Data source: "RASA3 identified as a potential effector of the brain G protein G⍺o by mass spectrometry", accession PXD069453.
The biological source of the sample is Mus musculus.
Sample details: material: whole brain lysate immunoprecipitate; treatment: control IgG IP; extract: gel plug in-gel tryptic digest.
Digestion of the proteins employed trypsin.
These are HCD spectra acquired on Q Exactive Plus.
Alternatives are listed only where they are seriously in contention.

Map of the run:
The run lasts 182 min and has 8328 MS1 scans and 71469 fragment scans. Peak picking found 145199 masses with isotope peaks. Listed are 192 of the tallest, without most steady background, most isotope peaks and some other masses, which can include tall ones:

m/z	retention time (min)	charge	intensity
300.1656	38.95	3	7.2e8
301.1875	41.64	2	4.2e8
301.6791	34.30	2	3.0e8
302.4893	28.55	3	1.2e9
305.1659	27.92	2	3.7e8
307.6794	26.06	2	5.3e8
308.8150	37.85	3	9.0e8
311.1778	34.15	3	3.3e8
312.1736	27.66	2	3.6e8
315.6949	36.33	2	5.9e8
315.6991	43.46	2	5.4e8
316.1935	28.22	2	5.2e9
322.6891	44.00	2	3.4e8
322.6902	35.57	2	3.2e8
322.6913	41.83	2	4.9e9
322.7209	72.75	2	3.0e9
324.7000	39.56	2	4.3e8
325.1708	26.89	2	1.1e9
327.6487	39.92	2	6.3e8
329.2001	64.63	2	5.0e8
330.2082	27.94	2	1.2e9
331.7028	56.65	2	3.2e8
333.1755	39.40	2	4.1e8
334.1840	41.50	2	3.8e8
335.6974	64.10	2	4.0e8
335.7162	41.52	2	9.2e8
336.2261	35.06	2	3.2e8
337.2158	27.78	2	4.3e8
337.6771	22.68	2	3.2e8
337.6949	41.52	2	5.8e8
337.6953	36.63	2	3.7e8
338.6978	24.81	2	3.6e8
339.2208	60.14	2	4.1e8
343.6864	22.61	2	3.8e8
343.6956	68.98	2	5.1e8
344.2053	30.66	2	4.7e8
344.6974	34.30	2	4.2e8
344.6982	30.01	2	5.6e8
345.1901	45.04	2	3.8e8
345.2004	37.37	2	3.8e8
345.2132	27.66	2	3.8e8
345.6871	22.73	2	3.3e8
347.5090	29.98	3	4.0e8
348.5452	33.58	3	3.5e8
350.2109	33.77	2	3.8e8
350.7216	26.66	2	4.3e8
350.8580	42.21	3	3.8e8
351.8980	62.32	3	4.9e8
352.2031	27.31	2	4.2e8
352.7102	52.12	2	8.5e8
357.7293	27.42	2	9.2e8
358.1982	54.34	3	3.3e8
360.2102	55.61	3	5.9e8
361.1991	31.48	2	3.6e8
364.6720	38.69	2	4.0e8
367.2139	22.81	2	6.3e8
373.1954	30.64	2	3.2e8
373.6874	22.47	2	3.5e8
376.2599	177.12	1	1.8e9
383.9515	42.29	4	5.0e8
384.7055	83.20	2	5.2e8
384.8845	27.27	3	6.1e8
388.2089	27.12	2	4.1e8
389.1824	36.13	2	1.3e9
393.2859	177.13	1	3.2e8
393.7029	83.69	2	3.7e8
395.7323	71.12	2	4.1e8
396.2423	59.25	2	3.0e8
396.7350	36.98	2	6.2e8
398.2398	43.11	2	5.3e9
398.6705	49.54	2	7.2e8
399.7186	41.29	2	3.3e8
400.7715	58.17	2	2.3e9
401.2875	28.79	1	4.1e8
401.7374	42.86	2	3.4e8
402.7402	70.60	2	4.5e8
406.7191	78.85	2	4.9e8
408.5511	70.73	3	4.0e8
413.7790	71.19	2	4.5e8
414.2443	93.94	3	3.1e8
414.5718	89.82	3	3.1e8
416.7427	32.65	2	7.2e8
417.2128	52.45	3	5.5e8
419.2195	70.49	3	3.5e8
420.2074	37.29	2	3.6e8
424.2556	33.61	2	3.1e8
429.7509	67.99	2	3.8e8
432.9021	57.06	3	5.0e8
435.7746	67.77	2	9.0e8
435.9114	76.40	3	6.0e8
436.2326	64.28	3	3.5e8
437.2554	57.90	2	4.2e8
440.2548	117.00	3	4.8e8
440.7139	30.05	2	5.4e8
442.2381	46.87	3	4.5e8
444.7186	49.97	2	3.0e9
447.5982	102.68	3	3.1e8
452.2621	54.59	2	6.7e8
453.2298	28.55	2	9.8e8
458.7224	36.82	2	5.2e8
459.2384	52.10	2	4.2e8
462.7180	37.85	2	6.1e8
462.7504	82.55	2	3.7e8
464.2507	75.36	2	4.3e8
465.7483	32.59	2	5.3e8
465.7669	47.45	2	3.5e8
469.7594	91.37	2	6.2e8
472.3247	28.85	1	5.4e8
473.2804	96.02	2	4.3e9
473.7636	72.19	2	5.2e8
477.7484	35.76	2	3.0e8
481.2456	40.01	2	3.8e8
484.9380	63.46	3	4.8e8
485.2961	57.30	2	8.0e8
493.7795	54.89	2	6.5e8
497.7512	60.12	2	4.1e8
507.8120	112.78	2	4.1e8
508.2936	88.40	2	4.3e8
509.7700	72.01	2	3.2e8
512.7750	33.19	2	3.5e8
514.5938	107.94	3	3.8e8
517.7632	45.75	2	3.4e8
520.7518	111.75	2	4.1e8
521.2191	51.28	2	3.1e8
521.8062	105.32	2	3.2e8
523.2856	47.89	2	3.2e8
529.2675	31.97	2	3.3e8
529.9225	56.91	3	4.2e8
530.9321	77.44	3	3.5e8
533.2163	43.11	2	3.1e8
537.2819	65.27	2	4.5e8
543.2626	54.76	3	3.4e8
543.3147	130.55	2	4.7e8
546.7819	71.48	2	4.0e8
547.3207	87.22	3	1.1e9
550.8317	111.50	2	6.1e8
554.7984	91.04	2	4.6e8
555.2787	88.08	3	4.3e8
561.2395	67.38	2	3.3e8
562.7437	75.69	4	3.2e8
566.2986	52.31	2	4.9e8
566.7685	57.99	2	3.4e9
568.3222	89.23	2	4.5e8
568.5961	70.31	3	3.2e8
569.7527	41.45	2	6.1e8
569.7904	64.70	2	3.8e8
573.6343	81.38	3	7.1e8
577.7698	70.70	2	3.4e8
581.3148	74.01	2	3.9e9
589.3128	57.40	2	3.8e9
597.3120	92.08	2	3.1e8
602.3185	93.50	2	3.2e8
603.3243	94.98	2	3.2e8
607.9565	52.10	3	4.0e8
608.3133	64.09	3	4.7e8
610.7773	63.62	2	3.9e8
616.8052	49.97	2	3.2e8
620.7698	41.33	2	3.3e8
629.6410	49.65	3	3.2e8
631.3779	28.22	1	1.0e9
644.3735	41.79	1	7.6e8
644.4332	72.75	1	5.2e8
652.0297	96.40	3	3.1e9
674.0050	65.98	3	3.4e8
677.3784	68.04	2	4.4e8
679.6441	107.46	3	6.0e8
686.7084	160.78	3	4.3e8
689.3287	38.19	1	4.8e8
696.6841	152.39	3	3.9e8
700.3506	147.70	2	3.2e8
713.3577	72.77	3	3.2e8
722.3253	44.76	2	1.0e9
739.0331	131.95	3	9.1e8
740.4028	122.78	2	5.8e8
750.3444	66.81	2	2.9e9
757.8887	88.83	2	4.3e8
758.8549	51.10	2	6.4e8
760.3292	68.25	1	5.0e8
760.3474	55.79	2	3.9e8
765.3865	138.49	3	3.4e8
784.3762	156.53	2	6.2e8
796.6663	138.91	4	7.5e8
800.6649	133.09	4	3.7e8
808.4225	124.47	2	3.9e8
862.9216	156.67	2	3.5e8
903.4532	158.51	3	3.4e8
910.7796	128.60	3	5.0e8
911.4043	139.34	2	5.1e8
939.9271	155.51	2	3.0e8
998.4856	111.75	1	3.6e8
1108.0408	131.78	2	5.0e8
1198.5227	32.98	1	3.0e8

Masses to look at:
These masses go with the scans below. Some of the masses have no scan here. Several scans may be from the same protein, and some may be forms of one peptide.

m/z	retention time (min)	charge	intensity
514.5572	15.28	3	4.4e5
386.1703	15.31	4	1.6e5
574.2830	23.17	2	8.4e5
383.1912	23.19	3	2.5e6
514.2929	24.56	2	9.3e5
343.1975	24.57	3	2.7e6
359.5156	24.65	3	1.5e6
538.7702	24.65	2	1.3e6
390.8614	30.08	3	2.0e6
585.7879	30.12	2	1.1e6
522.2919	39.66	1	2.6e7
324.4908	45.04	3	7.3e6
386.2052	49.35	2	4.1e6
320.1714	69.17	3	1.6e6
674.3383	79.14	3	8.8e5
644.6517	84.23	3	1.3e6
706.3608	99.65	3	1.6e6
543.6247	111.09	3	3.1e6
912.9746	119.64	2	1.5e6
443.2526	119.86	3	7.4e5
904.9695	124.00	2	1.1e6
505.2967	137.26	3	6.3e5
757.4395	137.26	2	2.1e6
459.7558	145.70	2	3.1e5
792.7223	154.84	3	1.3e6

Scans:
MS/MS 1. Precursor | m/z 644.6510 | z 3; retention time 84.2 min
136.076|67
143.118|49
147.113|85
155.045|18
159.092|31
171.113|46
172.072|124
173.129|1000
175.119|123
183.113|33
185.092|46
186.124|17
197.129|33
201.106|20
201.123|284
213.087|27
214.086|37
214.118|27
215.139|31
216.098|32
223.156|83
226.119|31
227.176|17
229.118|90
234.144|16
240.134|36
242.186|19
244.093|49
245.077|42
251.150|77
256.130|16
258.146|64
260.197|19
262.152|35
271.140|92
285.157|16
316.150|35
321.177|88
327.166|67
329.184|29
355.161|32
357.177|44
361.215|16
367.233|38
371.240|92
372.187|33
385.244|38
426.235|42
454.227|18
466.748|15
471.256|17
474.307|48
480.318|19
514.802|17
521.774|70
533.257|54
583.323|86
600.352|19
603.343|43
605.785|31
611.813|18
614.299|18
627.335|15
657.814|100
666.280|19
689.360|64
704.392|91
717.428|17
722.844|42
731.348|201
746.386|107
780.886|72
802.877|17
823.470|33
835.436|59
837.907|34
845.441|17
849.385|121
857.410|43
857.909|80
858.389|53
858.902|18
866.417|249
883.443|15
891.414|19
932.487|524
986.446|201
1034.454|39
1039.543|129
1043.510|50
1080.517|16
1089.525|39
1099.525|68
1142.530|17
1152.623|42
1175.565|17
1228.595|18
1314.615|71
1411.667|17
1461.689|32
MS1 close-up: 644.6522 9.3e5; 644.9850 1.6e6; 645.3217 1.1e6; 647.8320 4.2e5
Peak annotations: 147.113 [y1 +K]; 234.144 [y2 +S]; 321.177 [y3 +S]; 533.257 [y5 +PD]; 689.360 [y6 +R]; 849.385 [y7 +C[+57.0215]]; 986.446 [y8 +H]; 1099.525 [y9 +I]; 614.299 [y10++ +Q]; 1314.615 [y11 +S]; 657.814 [y11++]; 1461.689 [y12 +F]; 731.348 [y12++]; 780.886 [y13++ +V]; 837.907 [y14++ +N]; 866.417 [y15++ +G]; 201.123 [b2 +SL]; 258.146 [b3 +G]; 372.187 [b4 +N]; 471.256 [b5 +V]; 605.785 [y10-NH3++]; 722.844 [y12-NH3++]; 857.410 [y15-H2O++]; 857.909 [y15-NH3++]; 183.113 [b2-H2O]; 240.134 [b3-H2O]; 355.161 [b4-NH3]; 454.227 [b5-NH3]; 173.129 [a2]; 143.118 [int. LG-CO]; 171.113 [int. LG]; 172.072 [int. GN]; 185.092 [int. PD-CO]; 186.124 [int. NV-CO]; 213.087 [int. PD]; 214.118 [int. NV]; 216.098 [int. SQ]; 223.156 [int. IH-CO]; 251.150 [int. IH]; 271.140 [int. GNV]; 285.157 [int. LGN]; 329.184 [int. SQI]
Ranked matches: {"SLGNVFSQIHC[+57.0215]RPDSSK": "very high"}
Protein: Leucine-rich repeat-containing protein 7 (Lrrc7, Q80TE7)

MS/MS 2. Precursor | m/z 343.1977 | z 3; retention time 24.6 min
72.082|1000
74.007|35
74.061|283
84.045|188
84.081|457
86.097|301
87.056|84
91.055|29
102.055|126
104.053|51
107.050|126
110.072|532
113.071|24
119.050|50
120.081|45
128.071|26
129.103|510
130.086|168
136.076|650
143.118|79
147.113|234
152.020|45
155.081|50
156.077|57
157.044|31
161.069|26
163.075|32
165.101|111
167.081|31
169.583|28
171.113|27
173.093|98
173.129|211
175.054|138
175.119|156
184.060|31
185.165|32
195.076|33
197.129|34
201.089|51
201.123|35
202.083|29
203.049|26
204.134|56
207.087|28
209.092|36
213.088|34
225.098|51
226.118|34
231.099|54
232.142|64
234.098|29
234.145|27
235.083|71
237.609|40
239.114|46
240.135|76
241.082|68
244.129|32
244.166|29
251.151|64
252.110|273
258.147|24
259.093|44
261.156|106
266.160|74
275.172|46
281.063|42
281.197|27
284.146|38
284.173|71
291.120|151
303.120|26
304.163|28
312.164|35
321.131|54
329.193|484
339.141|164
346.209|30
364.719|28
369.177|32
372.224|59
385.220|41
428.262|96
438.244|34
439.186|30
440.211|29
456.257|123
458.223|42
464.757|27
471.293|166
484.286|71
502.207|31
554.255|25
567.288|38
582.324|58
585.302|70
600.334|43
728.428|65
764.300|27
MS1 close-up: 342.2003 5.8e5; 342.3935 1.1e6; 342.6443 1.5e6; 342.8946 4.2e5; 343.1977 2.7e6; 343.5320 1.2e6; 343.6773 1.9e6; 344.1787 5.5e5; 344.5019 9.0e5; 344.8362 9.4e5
Peak annotations: 147.113 [y1 +K]; 74.061 [y1++]; 261.156 [y2 +N]; 471.293 [y4 +PI]; 600.334 [y5 +E]; 728.428 [y6 +K]; 364.719 [y6++]; 464.757 [y8++ +AE]; 171.113 [b2 +VA]; 129.103 [y1-H2O]; 130.086 [y1-NH3]; 244.129 [y2-NH3]; 582.324 [y5-H2O]; 143.118 [a2]; 458.223 [int. AEKE]; 72.082 [immonium V]; 84.045 [immonium E-H2O]; 84.081 [immonium K-NH3]; 86.097 [immonium L/I]; 87.056 [immonium N]; 102.055 [immonium E]
Ranked matches: {"VAEKEPINK": "very high"}
Protein: Active breakpoint cluster region-related protein (Abr, Q5SSL4)

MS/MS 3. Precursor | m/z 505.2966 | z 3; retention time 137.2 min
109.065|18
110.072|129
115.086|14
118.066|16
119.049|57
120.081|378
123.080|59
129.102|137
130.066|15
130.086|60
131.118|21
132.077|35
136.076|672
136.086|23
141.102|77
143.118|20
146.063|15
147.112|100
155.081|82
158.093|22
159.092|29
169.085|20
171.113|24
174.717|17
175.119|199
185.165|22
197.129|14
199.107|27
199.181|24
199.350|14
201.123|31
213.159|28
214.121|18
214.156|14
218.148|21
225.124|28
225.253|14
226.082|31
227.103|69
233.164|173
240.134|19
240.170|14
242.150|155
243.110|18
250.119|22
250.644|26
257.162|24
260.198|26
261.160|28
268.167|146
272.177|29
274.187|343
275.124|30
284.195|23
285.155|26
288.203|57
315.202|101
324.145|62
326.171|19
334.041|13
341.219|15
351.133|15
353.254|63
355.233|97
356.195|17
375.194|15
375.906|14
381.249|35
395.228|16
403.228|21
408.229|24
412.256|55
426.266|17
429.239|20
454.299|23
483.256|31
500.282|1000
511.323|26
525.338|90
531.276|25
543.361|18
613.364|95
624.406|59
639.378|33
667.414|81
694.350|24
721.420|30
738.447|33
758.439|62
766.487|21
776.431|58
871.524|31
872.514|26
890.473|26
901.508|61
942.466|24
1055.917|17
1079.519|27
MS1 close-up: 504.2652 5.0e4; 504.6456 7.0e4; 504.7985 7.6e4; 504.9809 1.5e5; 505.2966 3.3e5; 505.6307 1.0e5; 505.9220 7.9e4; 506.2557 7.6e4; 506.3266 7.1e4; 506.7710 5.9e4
Peak annotations: 175.119 [y1 +R]; 274.187 [y2 +V]; 403.228 [y3 +E]; 500.282 [y4 +P]; 250.644 [y4++]; 613.364 [y5 +I]; 776.431 [y6 +Y]; 890.473 [y7 +N]; 242.150 [b2 +IQ]; 355.233 [b3 +L]; 454.299 [b4 +V]; 525.338 [b5 +A]; 624.406 [b6 +V]; 738.447 [b7 +N]; 901.508 [b8 +Y]; 158.093 [y1-NH3]; 257.162 [y2-NH3]; 483.256 [y4-NH3]; 225.124 [b2-NH3]; 721.420 [b7-NH3]; 214.156 [a2]; 143.118 [int. VA-CO]; 171.113 [int. VA]; 185.165 [int. LV-CO]; 199.107 [int. PE-CO]; 213.159 [int. LV]; 227.103 [int. PE]; 284.195 [int. LVA]; 285.155 [int. AVN]; 326.171 [int. PEV]; 341.219 [int. QLV]; 412.256 [int. QLVA]; 136.076 [immonium Y]
Ranked matches: {"IQLVAVNYIPEVR": "very high"}
Protein: Dynactin subunit 4 (Dctn4, Q8CBY8)

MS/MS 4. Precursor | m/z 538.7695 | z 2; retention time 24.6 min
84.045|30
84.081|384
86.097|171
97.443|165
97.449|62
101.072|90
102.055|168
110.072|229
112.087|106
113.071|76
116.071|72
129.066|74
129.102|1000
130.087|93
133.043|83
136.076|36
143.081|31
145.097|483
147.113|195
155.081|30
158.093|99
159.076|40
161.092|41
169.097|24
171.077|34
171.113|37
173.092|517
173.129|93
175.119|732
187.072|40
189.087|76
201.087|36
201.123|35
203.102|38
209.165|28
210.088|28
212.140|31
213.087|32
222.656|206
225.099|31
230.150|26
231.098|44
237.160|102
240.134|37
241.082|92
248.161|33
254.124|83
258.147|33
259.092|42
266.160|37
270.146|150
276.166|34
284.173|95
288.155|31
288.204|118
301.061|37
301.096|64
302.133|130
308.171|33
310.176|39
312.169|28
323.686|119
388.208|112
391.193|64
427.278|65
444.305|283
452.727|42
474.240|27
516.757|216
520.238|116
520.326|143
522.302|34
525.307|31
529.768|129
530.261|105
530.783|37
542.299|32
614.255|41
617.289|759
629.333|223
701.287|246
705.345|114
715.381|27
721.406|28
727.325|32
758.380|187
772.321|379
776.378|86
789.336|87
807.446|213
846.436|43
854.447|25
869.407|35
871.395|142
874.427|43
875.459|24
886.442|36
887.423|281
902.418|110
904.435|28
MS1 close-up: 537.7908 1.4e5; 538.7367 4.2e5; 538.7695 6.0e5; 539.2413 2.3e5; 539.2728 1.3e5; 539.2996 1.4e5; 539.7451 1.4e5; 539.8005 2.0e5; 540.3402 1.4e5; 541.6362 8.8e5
Peak annotations: 175.119 [y1 +R]; 288.204 [y2 +L]; 444.305 [y3 +R]; 323.686 [y5++ +SD]; 388.208 [y6++ +E]; 452.727 [y7++ +E]; 173.092 [b2 +TA]; 302.133 [b3 +E]; 789.336 [b7]; 902.418 [b8 +L]; 158.093 [y1-NH3]; 427.278 [y3-NH3]; 542.299 [y4-NH3]; 629.333 [y5-NH3]; 758.380 [y6-NH3]; 886.442 [y7-H2O]; 887.423 [y7-NH3]; 155.081 [b2-H2O]; 772.321 [b7-NH3]; 145.097 [a2]; 874.427 [a8]; 529.768 [parent-H2O++]; 530.261 [parent-NH3++]; 84.045 [immonium E-H2O]; 86.097 [immonium L/I]; 102.055 [immonium E]; 112.087 [immonium R-NH3]
Ranked matches: {"TAEESDRLR": "very high"}
Protein: Afadin (Afdn, Q9QZQ1)

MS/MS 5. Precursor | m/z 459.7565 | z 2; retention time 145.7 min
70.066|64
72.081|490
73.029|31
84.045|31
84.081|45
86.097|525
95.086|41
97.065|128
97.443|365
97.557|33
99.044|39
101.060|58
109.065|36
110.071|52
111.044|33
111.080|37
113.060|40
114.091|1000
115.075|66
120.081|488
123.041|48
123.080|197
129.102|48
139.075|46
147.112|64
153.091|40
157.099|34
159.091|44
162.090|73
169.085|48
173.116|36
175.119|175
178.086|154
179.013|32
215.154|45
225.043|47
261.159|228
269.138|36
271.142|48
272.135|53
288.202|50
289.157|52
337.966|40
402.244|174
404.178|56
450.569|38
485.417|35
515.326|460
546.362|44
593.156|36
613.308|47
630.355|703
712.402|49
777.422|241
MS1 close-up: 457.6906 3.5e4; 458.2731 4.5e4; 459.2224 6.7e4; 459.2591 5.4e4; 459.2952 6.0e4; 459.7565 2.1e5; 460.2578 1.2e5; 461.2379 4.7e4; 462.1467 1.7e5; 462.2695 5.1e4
Peak annotations: none
Ranked matches: not identified

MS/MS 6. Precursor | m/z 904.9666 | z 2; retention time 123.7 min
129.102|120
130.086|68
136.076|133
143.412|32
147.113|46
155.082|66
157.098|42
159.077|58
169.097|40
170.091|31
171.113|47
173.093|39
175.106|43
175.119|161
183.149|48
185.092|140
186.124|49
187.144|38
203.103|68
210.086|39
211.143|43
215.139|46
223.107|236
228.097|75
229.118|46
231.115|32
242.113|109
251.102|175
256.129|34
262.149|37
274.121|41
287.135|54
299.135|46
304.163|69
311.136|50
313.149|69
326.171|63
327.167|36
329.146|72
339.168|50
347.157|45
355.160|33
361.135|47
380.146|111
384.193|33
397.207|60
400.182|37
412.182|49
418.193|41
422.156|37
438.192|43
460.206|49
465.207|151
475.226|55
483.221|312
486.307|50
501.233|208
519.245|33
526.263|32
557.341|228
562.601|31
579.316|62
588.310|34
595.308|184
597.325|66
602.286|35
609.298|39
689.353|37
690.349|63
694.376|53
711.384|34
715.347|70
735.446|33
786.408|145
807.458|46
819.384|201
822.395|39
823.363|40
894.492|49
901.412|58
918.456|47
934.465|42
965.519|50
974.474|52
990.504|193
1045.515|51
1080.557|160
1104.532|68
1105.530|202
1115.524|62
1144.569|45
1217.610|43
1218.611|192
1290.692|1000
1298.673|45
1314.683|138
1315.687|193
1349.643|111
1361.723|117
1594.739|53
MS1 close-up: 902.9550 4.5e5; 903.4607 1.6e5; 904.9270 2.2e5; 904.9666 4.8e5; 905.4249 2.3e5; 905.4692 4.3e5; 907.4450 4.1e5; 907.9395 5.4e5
Peak annotations: 147.113 [y1 +K]; 595.308 [y5]; 694.376 [y6 +V]; 807.458 [y7 +L]; 894.492 [y8 +S]; 965.519 [y9 +A]; 1080.557 [y10 +D]; 597.325 [y11++ +L]; 1290.692 [y12 +P]; 1361.723 [y13 +A]; 203.103 [b2 +TT]; 347.157 [b4 +GS]; 519.245 [b6 +TA]; 129.102 [y1-H2O]; 130.086 [y1-NH3]; 185.092 [b2-H2O]; 242.113 [b3-H2O]; 329.146 [b4-H2O]; 501.233 [b6-H2O]; 175.106 [a2]; 326.171 [int. PLD]; 397.207 [int. APLD]; 136.076 [immonium Y]
Ranked matches: {"TTGSTAPLDASLVYDAVK": "very high"}
Protein: C-Jun-amino-terminal kinase-interacting protein 2 (Mapk8ip2, Q9ERE9)

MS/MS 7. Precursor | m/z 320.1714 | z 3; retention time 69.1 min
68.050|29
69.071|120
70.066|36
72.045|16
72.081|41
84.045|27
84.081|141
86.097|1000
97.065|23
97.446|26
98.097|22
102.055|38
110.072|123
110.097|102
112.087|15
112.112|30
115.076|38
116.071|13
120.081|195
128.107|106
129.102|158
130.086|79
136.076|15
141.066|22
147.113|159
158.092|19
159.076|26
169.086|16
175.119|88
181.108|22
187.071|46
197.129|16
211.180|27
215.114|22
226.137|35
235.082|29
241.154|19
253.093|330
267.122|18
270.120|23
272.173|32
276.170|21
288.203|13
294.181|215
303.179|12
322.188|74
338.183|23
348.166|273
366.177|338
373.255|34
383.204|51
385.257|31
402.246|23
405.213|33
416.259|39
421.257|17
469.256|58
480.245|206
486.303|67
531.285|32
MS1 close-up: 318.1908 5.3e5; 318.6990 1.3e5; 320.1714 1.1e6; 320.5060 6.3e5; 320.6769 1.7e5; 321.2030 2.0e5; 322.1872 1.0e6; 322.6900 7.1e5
Peak annotations: 147.113 [y1 +K]; 294.181 [y2 +F]; 480.245 [y4 +GE]; 253.093 [b2 +HD]; 366.177 [b3 +I]; 129.102 [y1-H2O]; 130.086 [y1-NH3]; 276.170 [y2-H2O]; 405.213 [y3-H2O]; 235.082 [b2-H2O]; 348.166 [b3-H2O]; 338.183 [a3]; 159.076 [int. GE-CO]; 187.071 [int. GE]; 84.045 [immonium E-H2O]; 84.081 [immonium K-NH3]; 86.097 [immonium L/I]; 102.055 [immonium E]; 110.072 [immonium H]; 120.081 [immonium F]
Ranked matches: {"HDIIGEFK": "very high"}
Protein: Synaptotagmin-1 (Syt1, P46096)

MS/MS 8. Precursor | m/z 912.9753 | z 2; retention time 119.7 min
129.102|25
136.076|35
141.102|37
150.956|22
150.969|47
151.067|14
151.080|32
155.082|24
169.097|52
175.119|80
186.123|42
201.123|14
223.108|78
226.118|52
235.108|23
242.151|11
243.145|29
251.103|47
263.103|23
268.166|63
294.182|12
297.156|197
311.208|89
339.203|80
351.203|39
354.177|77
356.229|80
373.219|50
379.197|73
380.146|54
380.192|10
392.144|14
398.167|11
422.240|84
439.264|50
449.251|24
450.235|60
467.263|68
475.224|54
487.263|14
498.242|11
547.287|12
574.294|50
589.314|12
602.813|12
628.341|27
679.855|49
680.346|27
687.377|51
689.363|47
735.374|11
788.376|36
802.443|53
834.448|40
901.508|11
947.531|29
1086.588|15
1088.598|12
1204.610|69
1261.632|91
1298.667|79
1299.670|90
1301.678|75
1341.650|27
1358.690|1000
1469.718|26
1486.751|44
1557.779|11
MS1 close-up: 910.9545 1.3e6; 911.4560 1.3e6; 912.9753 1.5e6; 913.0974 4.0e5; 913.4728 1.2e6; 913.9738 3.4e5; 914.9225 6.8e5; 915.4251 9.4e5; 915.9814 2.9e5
Peak annotations: 175.119 [y1 +R]; 373.219 [y3 +PT]; 487.263 [y4 +N]; 574.294 [y5 +S]; 687.377 [y6 +L]; 834.448 [y7 +F]; 947.531 [y8 +L]; 1204.610 [y10 +PC[+57.0215]]; 602.813 [y10++]; 1261.632 [y11 +G]; 1358.690 [y12 +P]; 679.855 [y12++]; 1486.751 [y13 +Q]; 1557.779 [y14 +A]; 268.166 [b3 +LGP]; 339.203 [b4 +A]; 467.263 [b5 +Q]; 1469.718 [y13-NH3]; 449.251 [b5-H2O]; 450.235 [b5-NH3]; 547.287 [b6-NH3]; 311.208 [a4]; 439.264 [a5]; 141.102 [int. PA-CO]; 155.082 [int. GP]; 169.097 [int. PA]; 201.123 [int. LS]; 226.118 [int. QP]; 297.156 [int. PAQ]; 354.177 [int. GPAQ]; 380.192 [int. QPGP]
Ranked matches: {"LGPAQPGPC[+57.0215]LFLSNPTR": "very high"}
Protein: C-Jun-amino-terminal kinase-interacting protein 2 (Mapk8ip2, Q9ERE9)

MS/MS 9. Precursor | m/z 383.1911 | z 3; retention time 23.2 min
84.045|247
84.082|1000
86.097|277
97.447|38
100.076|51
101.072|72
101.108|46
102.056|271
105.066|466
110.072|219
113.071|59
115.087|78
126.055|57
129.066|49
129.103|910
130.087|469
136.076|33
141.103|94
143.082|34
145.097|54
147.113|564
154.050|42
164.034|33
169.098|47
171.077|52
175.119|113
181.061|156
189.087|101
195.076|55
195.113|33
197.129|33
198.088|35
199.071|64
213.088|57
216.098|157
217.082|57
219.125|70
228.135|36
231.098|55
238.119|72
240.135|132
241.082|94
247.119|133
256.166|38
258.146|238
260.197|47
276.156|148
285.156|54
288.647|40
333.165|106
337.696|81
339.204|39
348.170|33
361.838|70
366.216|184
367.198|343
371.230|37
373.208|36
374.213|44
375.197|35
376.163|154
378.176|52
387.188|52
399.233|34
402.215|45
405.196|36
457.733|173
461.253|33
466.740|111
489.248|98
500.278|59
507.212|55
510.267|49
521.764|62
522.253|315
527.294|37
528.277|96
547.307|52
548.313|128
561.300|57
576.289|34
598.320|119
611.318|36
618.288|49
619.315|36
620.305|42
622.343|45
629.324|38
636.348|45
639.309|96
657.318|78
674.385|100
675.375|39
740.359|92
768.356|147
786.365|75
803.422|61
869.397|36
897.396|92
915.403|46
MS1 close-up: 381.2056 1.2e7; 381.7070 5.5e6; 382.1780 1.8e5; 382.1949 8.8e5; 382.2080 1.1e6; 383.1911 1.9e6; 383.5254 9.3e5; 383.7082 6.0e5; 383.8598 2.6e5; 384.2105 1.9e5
Peak annotations: 147.113 [y1 +K]; 276.156 [y2 +E]; 405.196 [y3 +E]; 561.300 [y4 +R]; 674.385 [y5 +L]; 337.696 [y5++]; 803.422 [y6 +E]; 402.215 [y6++]; 466.740 [y7++ +E]; 216.098 [b2 +SQ]; 129.103 [y1-H2O]; 130.087 [y1-NH3]; 258.146 [y2-H2O]; 387.188 [y3-H2O]; 457.733 [y7-H2O++]; 521.764 [y8-H2O++]; 522.253 [y8-NH3++]; 198.088 [b2-H2O]; 199.071 [b2-NH3]; 399.233 [int. ELR]; 528.277 [int. EELR]; 84.045 [immonium E-H2O]; 84.082 [immonium K-NH3]; 86.097 [immonium L/I]; 101.072 [immonium Q]; 101.108 [immonium K]; 102.056 [immonium E]
Ranked matches: {"SQEELREEK": "very high"}
Protein: Afadin (Afdn, Q9QZQ1)

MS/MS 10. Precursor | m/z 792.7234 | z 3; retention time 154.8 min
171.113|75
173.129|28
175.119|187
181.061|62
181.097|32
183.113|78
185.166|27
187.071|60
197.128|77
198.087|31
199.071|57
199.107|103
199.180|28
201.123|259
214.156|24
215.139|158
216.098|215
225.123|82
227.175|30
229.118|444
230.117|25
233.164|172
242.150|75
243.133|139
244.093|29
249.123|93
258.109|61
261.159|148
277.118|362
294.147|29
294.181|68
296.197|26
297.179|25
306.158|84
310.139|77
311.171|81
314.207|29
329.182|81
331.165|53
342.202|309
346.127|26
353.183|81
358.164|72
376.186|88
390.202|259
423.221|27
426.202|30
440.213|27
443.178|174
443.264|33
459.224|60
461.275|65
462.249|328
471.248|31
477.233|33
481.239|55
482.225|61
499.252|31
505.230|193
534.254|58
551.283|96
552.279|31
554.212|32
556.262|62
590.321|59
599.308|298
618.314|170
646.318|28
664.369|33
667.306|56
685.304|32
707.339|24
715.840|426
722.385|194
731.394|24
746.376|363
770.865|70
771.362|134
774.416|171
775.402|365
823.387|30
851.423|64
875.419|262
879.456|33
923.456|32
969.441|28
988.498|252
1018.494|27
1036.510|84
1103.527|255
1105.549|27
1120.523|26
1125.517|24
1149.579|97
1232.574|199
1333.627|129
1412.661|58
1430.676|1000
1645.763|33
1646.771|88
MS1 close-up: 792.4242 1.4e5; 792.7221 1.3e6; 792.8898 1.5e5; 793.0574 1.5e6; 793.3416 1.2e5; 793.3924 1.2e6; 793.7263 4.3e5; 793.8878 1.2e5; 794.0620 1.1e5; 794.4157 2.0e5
Peak annotations: 175.119 [y1 +R]; 306.158 [y2 +M]; 462.249 [y4 +GV]; 599.308 [y5 +H]; 746.376 [y6 +F]; 875.419 [y7 +E]; 988.498 [y8 +L]; 1103.527 [y9 +D]; 1232.574 [y10 +E]; 1333.627 [y11 +T]; 667.306 [y11++]; 1430.676 [y12 +P]; 715.840 [y12++]; 1645.763 [y14 +SQ]; 823.387 [y14++]; 229.118 [b2 +LD]; 342.202 [b3 +L]; 618.314 [b5 +FE]; 731.394 [b6 +I]; 1412.661 [y12-H2O]; 770.865 [y13-H2O++]; 771.362 [y13-NH3++]; 201.123 [a2]; 314.207 [a3]; 590.321 [a5]; 171.113 [int. PT-CO]; 181.097 [int. PT-H2O]; 198.087 [int. SQ-H2O]; 199.107 [int. PT]; 215.139 [int. EI-CO]; 216.098 [int. SQ]; 225.123 [int. EI-H2O]; 233.164 [int. LF-CO]; 243.133 [int. EI]; 249.123 [int. FE-CO]; 261.159 [int. LF]; 277.118 [int. FE]; 311.171 [int. ISQ-H2O]; 329.182 [int. ISQ]; 346.127 [int. TED]; 376.186 [int. DLF]; 390.202 [int. LFE]; 443.178 [int. PTED]; 477.233 [int. FEIS]; 505.230 [int. DLFE]; 556.262 [int. PTEDL]; 685.304 [int. PTEDLE]
Ranked matches: {"LDLFEISQPTEDLEFHGVMR": "very high"}
Protein: Afadin (Afdn, Q9QZQ1)

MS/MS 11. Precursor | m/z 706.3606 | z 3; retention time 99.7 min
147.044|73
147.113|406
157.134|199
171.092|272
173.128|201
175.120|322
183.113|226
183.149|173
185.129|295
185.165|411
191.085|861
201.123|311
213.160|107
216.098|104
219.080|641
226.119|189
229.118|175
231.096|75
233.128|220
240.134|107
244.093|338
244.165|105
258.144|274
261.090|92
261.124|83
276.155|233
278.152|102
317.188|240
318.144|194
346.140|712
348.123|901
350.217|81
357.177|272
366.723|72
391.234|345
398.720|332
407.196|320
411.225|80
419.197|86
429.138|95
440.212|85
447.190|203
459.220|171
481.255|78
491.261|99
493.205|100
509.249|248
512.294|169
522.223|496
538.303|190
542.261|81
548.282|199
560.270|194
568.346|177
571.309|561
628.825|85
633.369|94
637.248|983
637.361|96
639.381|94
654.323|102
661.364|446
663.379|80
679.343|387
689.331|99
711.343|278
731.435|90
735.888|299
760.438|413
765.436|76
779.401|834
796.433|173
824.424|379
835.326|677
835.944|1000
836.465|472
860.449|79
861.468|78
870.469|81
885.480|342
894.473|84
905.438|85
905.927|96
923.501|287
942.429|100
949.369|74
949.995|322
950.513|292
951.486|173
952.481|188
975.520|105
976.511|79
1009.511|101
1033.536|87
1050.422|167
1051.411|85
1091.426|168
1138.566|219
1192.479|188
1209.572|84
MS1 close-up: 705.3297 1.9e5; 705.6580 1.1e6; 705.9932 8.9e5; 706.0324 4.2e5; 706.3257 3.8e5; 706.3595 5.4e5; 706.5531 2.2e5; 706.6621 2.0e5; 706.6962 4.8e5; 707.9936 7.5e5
Peak annotations: 175.120 [y1 +R]; 571.309 [y12++]; 628.825 [y13++ +D]; 679.343 [y14++ +T]; 735.888 [y15++ +I]; 779.401 [y16++ +S]; 835.944 [y17++ +L]; 885.480 [y18++ +V]; 949.995 [y19++ +E]; 219.080 [b2 +SM]; 348.123 [b3 +E]; 447.190 [b4 +V]; 560.270 [b5 +L]; 512.294 [y4-NH3]; 542.261 [b5-H2O]; 191.085 [a2]; 419.197 [a4]; 216.098 [int. AGS]; 244.093 [int. DAG]
Ranked matches: {"SMEVLSITDAGSGGSPVPTRR": "high"}
Protein: Serine/threonine-protein kinase BRSK1 (Brsk1, Q5RJI5)

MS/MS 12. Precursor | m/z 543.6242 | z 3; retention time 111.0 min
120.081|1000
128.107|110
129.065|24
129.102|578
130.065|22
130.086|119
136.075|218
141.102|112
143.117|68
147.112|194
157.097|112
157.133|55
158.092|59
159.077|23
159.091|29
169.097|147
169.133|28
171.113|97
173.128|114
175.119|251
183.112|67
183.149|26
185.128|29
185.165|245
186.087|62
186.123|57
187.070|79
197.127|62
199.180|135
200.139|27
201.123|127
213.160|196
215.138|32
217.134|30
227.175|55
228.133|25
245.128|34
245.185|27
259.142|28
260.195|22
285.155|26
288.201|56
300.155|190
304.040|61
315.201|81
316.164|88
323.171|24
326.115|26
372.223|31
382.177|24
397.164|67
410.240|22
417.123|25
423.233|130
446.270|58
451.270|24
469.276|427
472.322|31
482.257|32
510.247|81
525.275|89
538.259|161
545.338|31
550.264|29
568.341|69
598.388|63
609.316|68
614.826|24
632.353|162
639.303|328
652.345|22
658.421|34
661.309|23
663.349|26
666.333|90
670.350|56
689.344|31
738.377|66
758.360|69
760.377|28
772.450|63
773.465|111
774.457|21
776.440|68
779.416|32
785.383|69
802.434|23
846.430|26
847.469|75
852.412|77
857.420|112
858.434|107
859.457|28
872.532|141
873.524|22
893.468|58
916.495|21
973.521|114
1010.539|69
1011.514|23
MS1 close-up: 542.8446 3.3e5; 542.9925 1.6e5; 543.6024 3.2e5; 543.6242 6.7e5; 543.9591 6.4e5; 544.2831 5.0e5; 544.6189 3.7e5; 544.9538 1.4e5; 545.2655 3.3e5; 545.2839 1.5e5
Peak annotations: 147.112 [y1 +K]; 315.201 [y3 +PA]; 372.223 [y4 +G]; 469.276 [y5 +P]; 568.341 [y6 +V]; 776.440 [y8 +HA]; 847.469 [y9 +A]; 1010.539 [y10 +Y]; 614.826 [y12++ +AF]; 663.349 [y13++ +P]; 157.097 [b2 +GV]; 130.086 [y1-NH3]; 200.139 [y2-H2O]; 201.123 [y2-NH3]; 129.102 [a2]; 316.164 [int. FPA]; 323.171 [int. PGPA]; 382.177 [int. AFY]; 550.264 [int. PAFYA]; 120.081 [immonium F]; 136.075 [immonium Y]
Ranked matches: {"GVFPAFYAHAVPGPAK": "very high"}
Protein: C-Jun-amino-terminal kinase-interacting protein 2 (Mapk8ip2, Q9ERE9)

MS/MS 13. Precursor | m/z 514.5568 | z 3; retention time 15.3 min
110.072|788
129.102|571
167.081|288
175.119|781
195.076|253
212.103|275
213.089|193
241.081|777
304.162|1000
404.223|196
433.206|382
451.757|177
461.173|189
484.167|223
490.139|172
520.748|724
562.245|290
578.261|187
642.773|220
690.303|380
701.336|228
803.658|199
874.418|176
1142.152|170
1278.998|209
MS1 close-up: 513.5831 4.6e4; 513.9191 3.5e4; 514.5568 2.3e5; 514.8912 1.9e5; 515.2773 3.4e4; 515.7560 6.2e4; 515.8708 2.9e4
Peak annotations: 175.119 [y1 +R]; 304.162 [y2 +E]; 433.206 [y3 +E]; 562.245 [y4 +E]; 690.303 [y5 +Q]; 520.748 [y8++ +GRH]; 578.261 [y9++ +D]; 241.081 [b2-NH3]; 484.167 [b4-H2O]; 110.072 [immonium H]
Ranked matches: {"QEEDGRHQEEER": "very high"}
Protein: Afadin (Afdn, Q9QZQ1)

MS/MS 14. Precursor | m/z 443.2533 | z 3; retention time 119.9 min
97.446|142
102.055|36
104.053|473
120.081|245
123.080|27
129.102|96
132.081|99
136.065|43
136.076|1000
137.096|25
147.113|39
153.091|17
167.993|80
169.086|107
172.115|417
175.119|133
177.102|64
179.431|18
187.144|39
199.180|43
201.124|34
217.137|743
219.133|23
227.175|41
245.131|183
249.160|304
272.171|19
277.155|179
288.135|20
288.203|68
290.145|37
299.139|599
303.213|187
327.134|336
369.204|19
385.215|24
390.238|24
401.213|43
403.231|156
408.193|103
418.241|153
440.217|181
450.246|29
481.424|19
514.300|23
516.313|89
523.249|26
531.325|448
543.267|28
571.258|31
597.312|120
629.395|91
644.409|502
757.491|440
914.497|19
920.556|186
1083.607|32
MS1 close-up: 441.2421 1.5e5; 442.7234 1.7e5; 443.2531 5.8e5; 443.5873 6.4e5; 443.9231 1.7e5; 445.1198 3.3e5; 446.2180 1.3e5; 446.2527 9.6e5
Peak annotations: 147.113 [y1 +K]; 303.213 [y2 +R]; 418.241 [y3 +D]; 531.325 [y4 +L]; 644.409 [y5 +L]; 757.491 [y6 +L]; 920.556 [y7 +Y]; 1083.607 [y8 +Y]; 245.131 [b2 +MI]; 408.193 [b3 +Y]; 571.258 [b4 +Y]; 129.102 [y1-H2O]; 401.213 [y3-NH3]; 514.300 [y4-NH3]; 217.137 [a2]; 543.267 [a4]; 199.180 [int. LL-CO]; 227.175 [int. LL]; 249.160 [int. IY-CO]; 277.155 [int. IY]; 299.139 [int. YY-CO]; 327.134 [int. YY]; 385.215 [int. LDR]; 390.238 [int. YLL]; 440.217 [int. IYY]; 104.053 [immonium M]; 136.076 [immonium Y]
Ranked matches: {"MIYYLLLDRK": "very high"}
Protein: Serine/threonine-protein kinase BRSK1 (Brsk1, Q5RJI5)

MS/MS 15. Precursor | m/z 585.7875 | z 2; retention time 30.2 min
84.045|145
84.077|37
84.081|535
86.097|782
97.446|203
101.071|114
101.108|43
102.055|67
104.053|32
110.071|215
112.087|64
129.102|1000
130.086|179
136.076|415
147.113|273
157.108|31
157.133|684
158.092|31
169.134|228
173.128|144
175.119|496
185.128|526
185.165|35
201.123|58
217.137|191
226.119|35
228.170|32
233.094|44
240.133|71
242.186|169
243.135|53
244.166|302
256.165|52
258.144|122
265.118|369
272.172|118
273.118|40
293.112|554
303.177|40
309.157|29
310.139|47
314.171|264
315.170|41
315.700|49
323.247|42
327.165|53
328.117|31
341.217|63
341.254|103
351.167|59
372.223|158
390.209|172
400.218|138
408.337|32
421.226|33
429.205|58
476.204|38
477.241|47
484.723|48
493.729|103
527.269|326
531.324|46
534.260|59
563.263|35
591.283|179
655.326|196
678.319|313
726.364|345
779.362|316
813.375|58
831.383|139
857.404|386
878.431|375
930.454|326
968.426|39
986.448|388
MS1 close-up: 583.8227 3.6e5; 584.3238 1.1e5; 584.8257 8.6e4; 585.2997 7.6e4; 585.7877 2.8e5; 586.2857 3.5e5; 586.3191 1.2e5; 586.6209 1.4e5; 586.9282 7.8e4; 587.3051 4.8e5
Peak annotations: 175.119 [y1 +R]; 303.177 [y2 +Q]; 390.209 [y3 +S]; 527.269 [y4 +H]; 655.326 [y5 +Q]; 726.364 [y6 +A]; 857.404 [y7 +M]; 429.205 [y7++]; 986.448 [y8 +E]; 493.729 [y8++]; 185.128 [b2 +AL]; 314.171 [b3 +E]; 157.108 [y1-H2O]; 158.092 [y1-NH3]; 484.723 [y8-H2O++]; 157.133 [a2]; 84.045 [immonium E-H2O]; 86.097 [immonium L/I]; 101.071 [immonium Q]; 102.055 [immonium E]; 104.053 [immonium M]; 110.071 [immonium H]; 112.087 [immonium R-NH3]
Ranked matches: {"ALEMAQHSQR": "very high"}
Protein: Serine/threonine-protein kinase BRSK1 (Brsk1, Q5RJI5)

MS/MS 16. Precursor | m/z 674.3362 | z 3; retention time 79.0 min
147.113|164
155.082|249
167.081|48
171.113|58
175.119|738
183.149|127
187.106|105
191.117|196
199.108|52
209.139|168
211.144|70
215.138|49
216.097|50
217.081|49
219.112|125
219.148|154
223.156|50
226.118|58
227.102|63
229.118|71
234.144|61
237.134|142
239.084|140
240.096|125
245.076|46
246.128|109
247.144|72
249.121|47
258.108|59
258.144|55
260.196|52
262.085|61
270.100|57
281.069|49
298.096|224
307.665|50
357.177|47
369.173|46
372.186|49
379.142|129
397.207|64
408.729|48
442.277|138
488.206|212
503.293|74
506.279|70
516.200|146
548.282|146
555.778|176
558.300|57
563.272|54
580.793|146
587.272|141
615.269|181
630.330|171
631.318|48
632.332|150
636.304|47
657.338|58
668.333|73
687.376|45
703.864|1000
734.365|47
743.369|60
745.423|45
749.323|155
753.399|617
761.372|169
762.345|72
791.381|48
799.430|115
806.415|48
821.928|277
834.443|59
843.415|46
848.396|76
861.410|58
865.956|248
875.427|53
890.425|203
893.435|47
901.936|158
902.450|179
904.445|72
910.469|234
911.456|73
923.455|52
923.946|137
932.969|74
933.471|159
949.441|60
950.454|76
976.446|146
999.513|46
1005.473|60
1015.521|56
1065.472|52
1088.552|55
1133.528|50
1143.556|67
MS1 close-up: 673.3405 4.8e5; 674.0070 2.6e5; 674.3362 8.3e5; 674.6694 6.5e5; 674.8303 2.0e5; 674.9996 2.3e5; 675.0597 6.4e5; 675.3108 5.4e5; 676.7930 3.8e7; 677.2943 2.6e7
Peak annotations: 175.119 [y1 +R]; 442.277 [y4 +PVA]; 408.729 [y7++ +SMR]; 580.793 [y10++ +SQE]; 630.330 [y11++ +V]; 703.864 [y12++ +F]; 753.399 [y13++ +V]; 821.928 [y14++ +H]; 901.936 [y15++ +C[+57.0215]]; 219.112 [b2 +FA]; 379.142 [b3 +C[+57.0215]]; 516.200 [b4 +H]; 615.269 [b5 +V]; 762.345 [b6 +F]; 861.410 [b7 +V]; 923.946 [b16++]; 799.430 [y7-NH3]; 1143.556 [y10-NH3]; 893.435 [y15-NH3++]; 191.117 [a2]; 488.206 [a4]; 587.272 [a5]; 668.333 [parent-H2O+++]
Ranked matches: {"FAC[+57.0215]HVFVSQESMRPVAR": "very high"}
Protein: C-Jun-amino-terminal kinase-interacting protein 2 (Mapk8ip2, Q9ERE9)

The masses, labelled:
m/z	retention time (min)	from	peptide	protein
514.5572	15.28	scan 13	QEEDGRHQEEER	Afdn
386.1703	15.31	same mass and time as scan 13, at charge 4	QEEDGRHQEEER	Afdn
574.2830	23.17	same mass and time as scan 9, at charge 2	SQEELREEK	Afdn
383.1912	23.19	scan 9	SQEELREEK	Afdn
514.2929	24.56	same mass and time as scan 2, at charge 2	VAEKEPINK	Abr
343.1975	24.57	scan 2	VAEKEPINK	Abr
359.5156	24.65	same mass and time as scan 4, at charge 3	TAEESDRLR	Afdn
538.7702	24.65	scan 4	TAEESDRLR	Afdn
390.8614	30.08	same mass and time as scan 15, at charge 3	ALEMAQHSQR	Brsk1
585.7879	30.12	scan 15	ALEMAQHSQR	Brsk1
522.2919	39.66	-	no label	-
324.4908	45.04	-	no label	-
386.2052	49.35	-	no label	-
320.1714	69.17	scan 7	HDIIGEFK	Syt1
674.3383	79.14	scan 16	FAC[+57.0215]HVFVSQESMRPVAR	Mapk8ip2
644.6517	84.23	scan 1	SLGNVFSQIHC[+57.0215]RPDSSK	Lrrc7
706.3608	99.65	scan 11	SMEVLSITDAGSGGSPVPTRR	Brsk1
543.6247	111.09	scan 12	GVFPAFYAHAVPGPAK	Mapk8ip2
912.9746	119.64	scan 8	LGPAQPGPC[+57.0215]LFLSNPTR	Mapk8ip2
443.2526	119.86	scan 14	MIYYLLLDRK	Brsk1
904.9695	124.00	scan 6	TTGSTAPLDASLVYDAVK	Mapk8ip2
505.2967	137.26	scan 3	IQLVAVNYIPEVR	Dctn4
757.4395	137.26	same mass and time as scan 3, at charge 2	IQLVAVNYIPEVR	Dctn4
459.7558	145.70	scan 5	no label	-
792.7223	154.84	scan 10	LDLFEISQPTEDLEFHGVMR	Afdn

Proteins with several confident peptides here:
- Scans 4, 9, 10 and 13: 4 peptides of Afadin (Afdn, Q9QZQ1). These scans cover residues 25-44, 1275-1283, 1548-1556 and 1628-1639 of its 1820 residues.
- Scans 6, 8, 12 and 16: 4 peptides of C-Jun-amino-terminal kinase-interacting protein 2 (Mapk8ip2, Q9ERE9). These scans cover residues 430-446, 499-516, 659-674 and 788-804 of its 830 residues.
- Scans 11, 14 and 15: 3 peptides of Serine/threonine-protein kinase BRSK1 (Brsk1, Q5RJI5). These scans cover residues 349-358 and 399-429 of its 778 residues.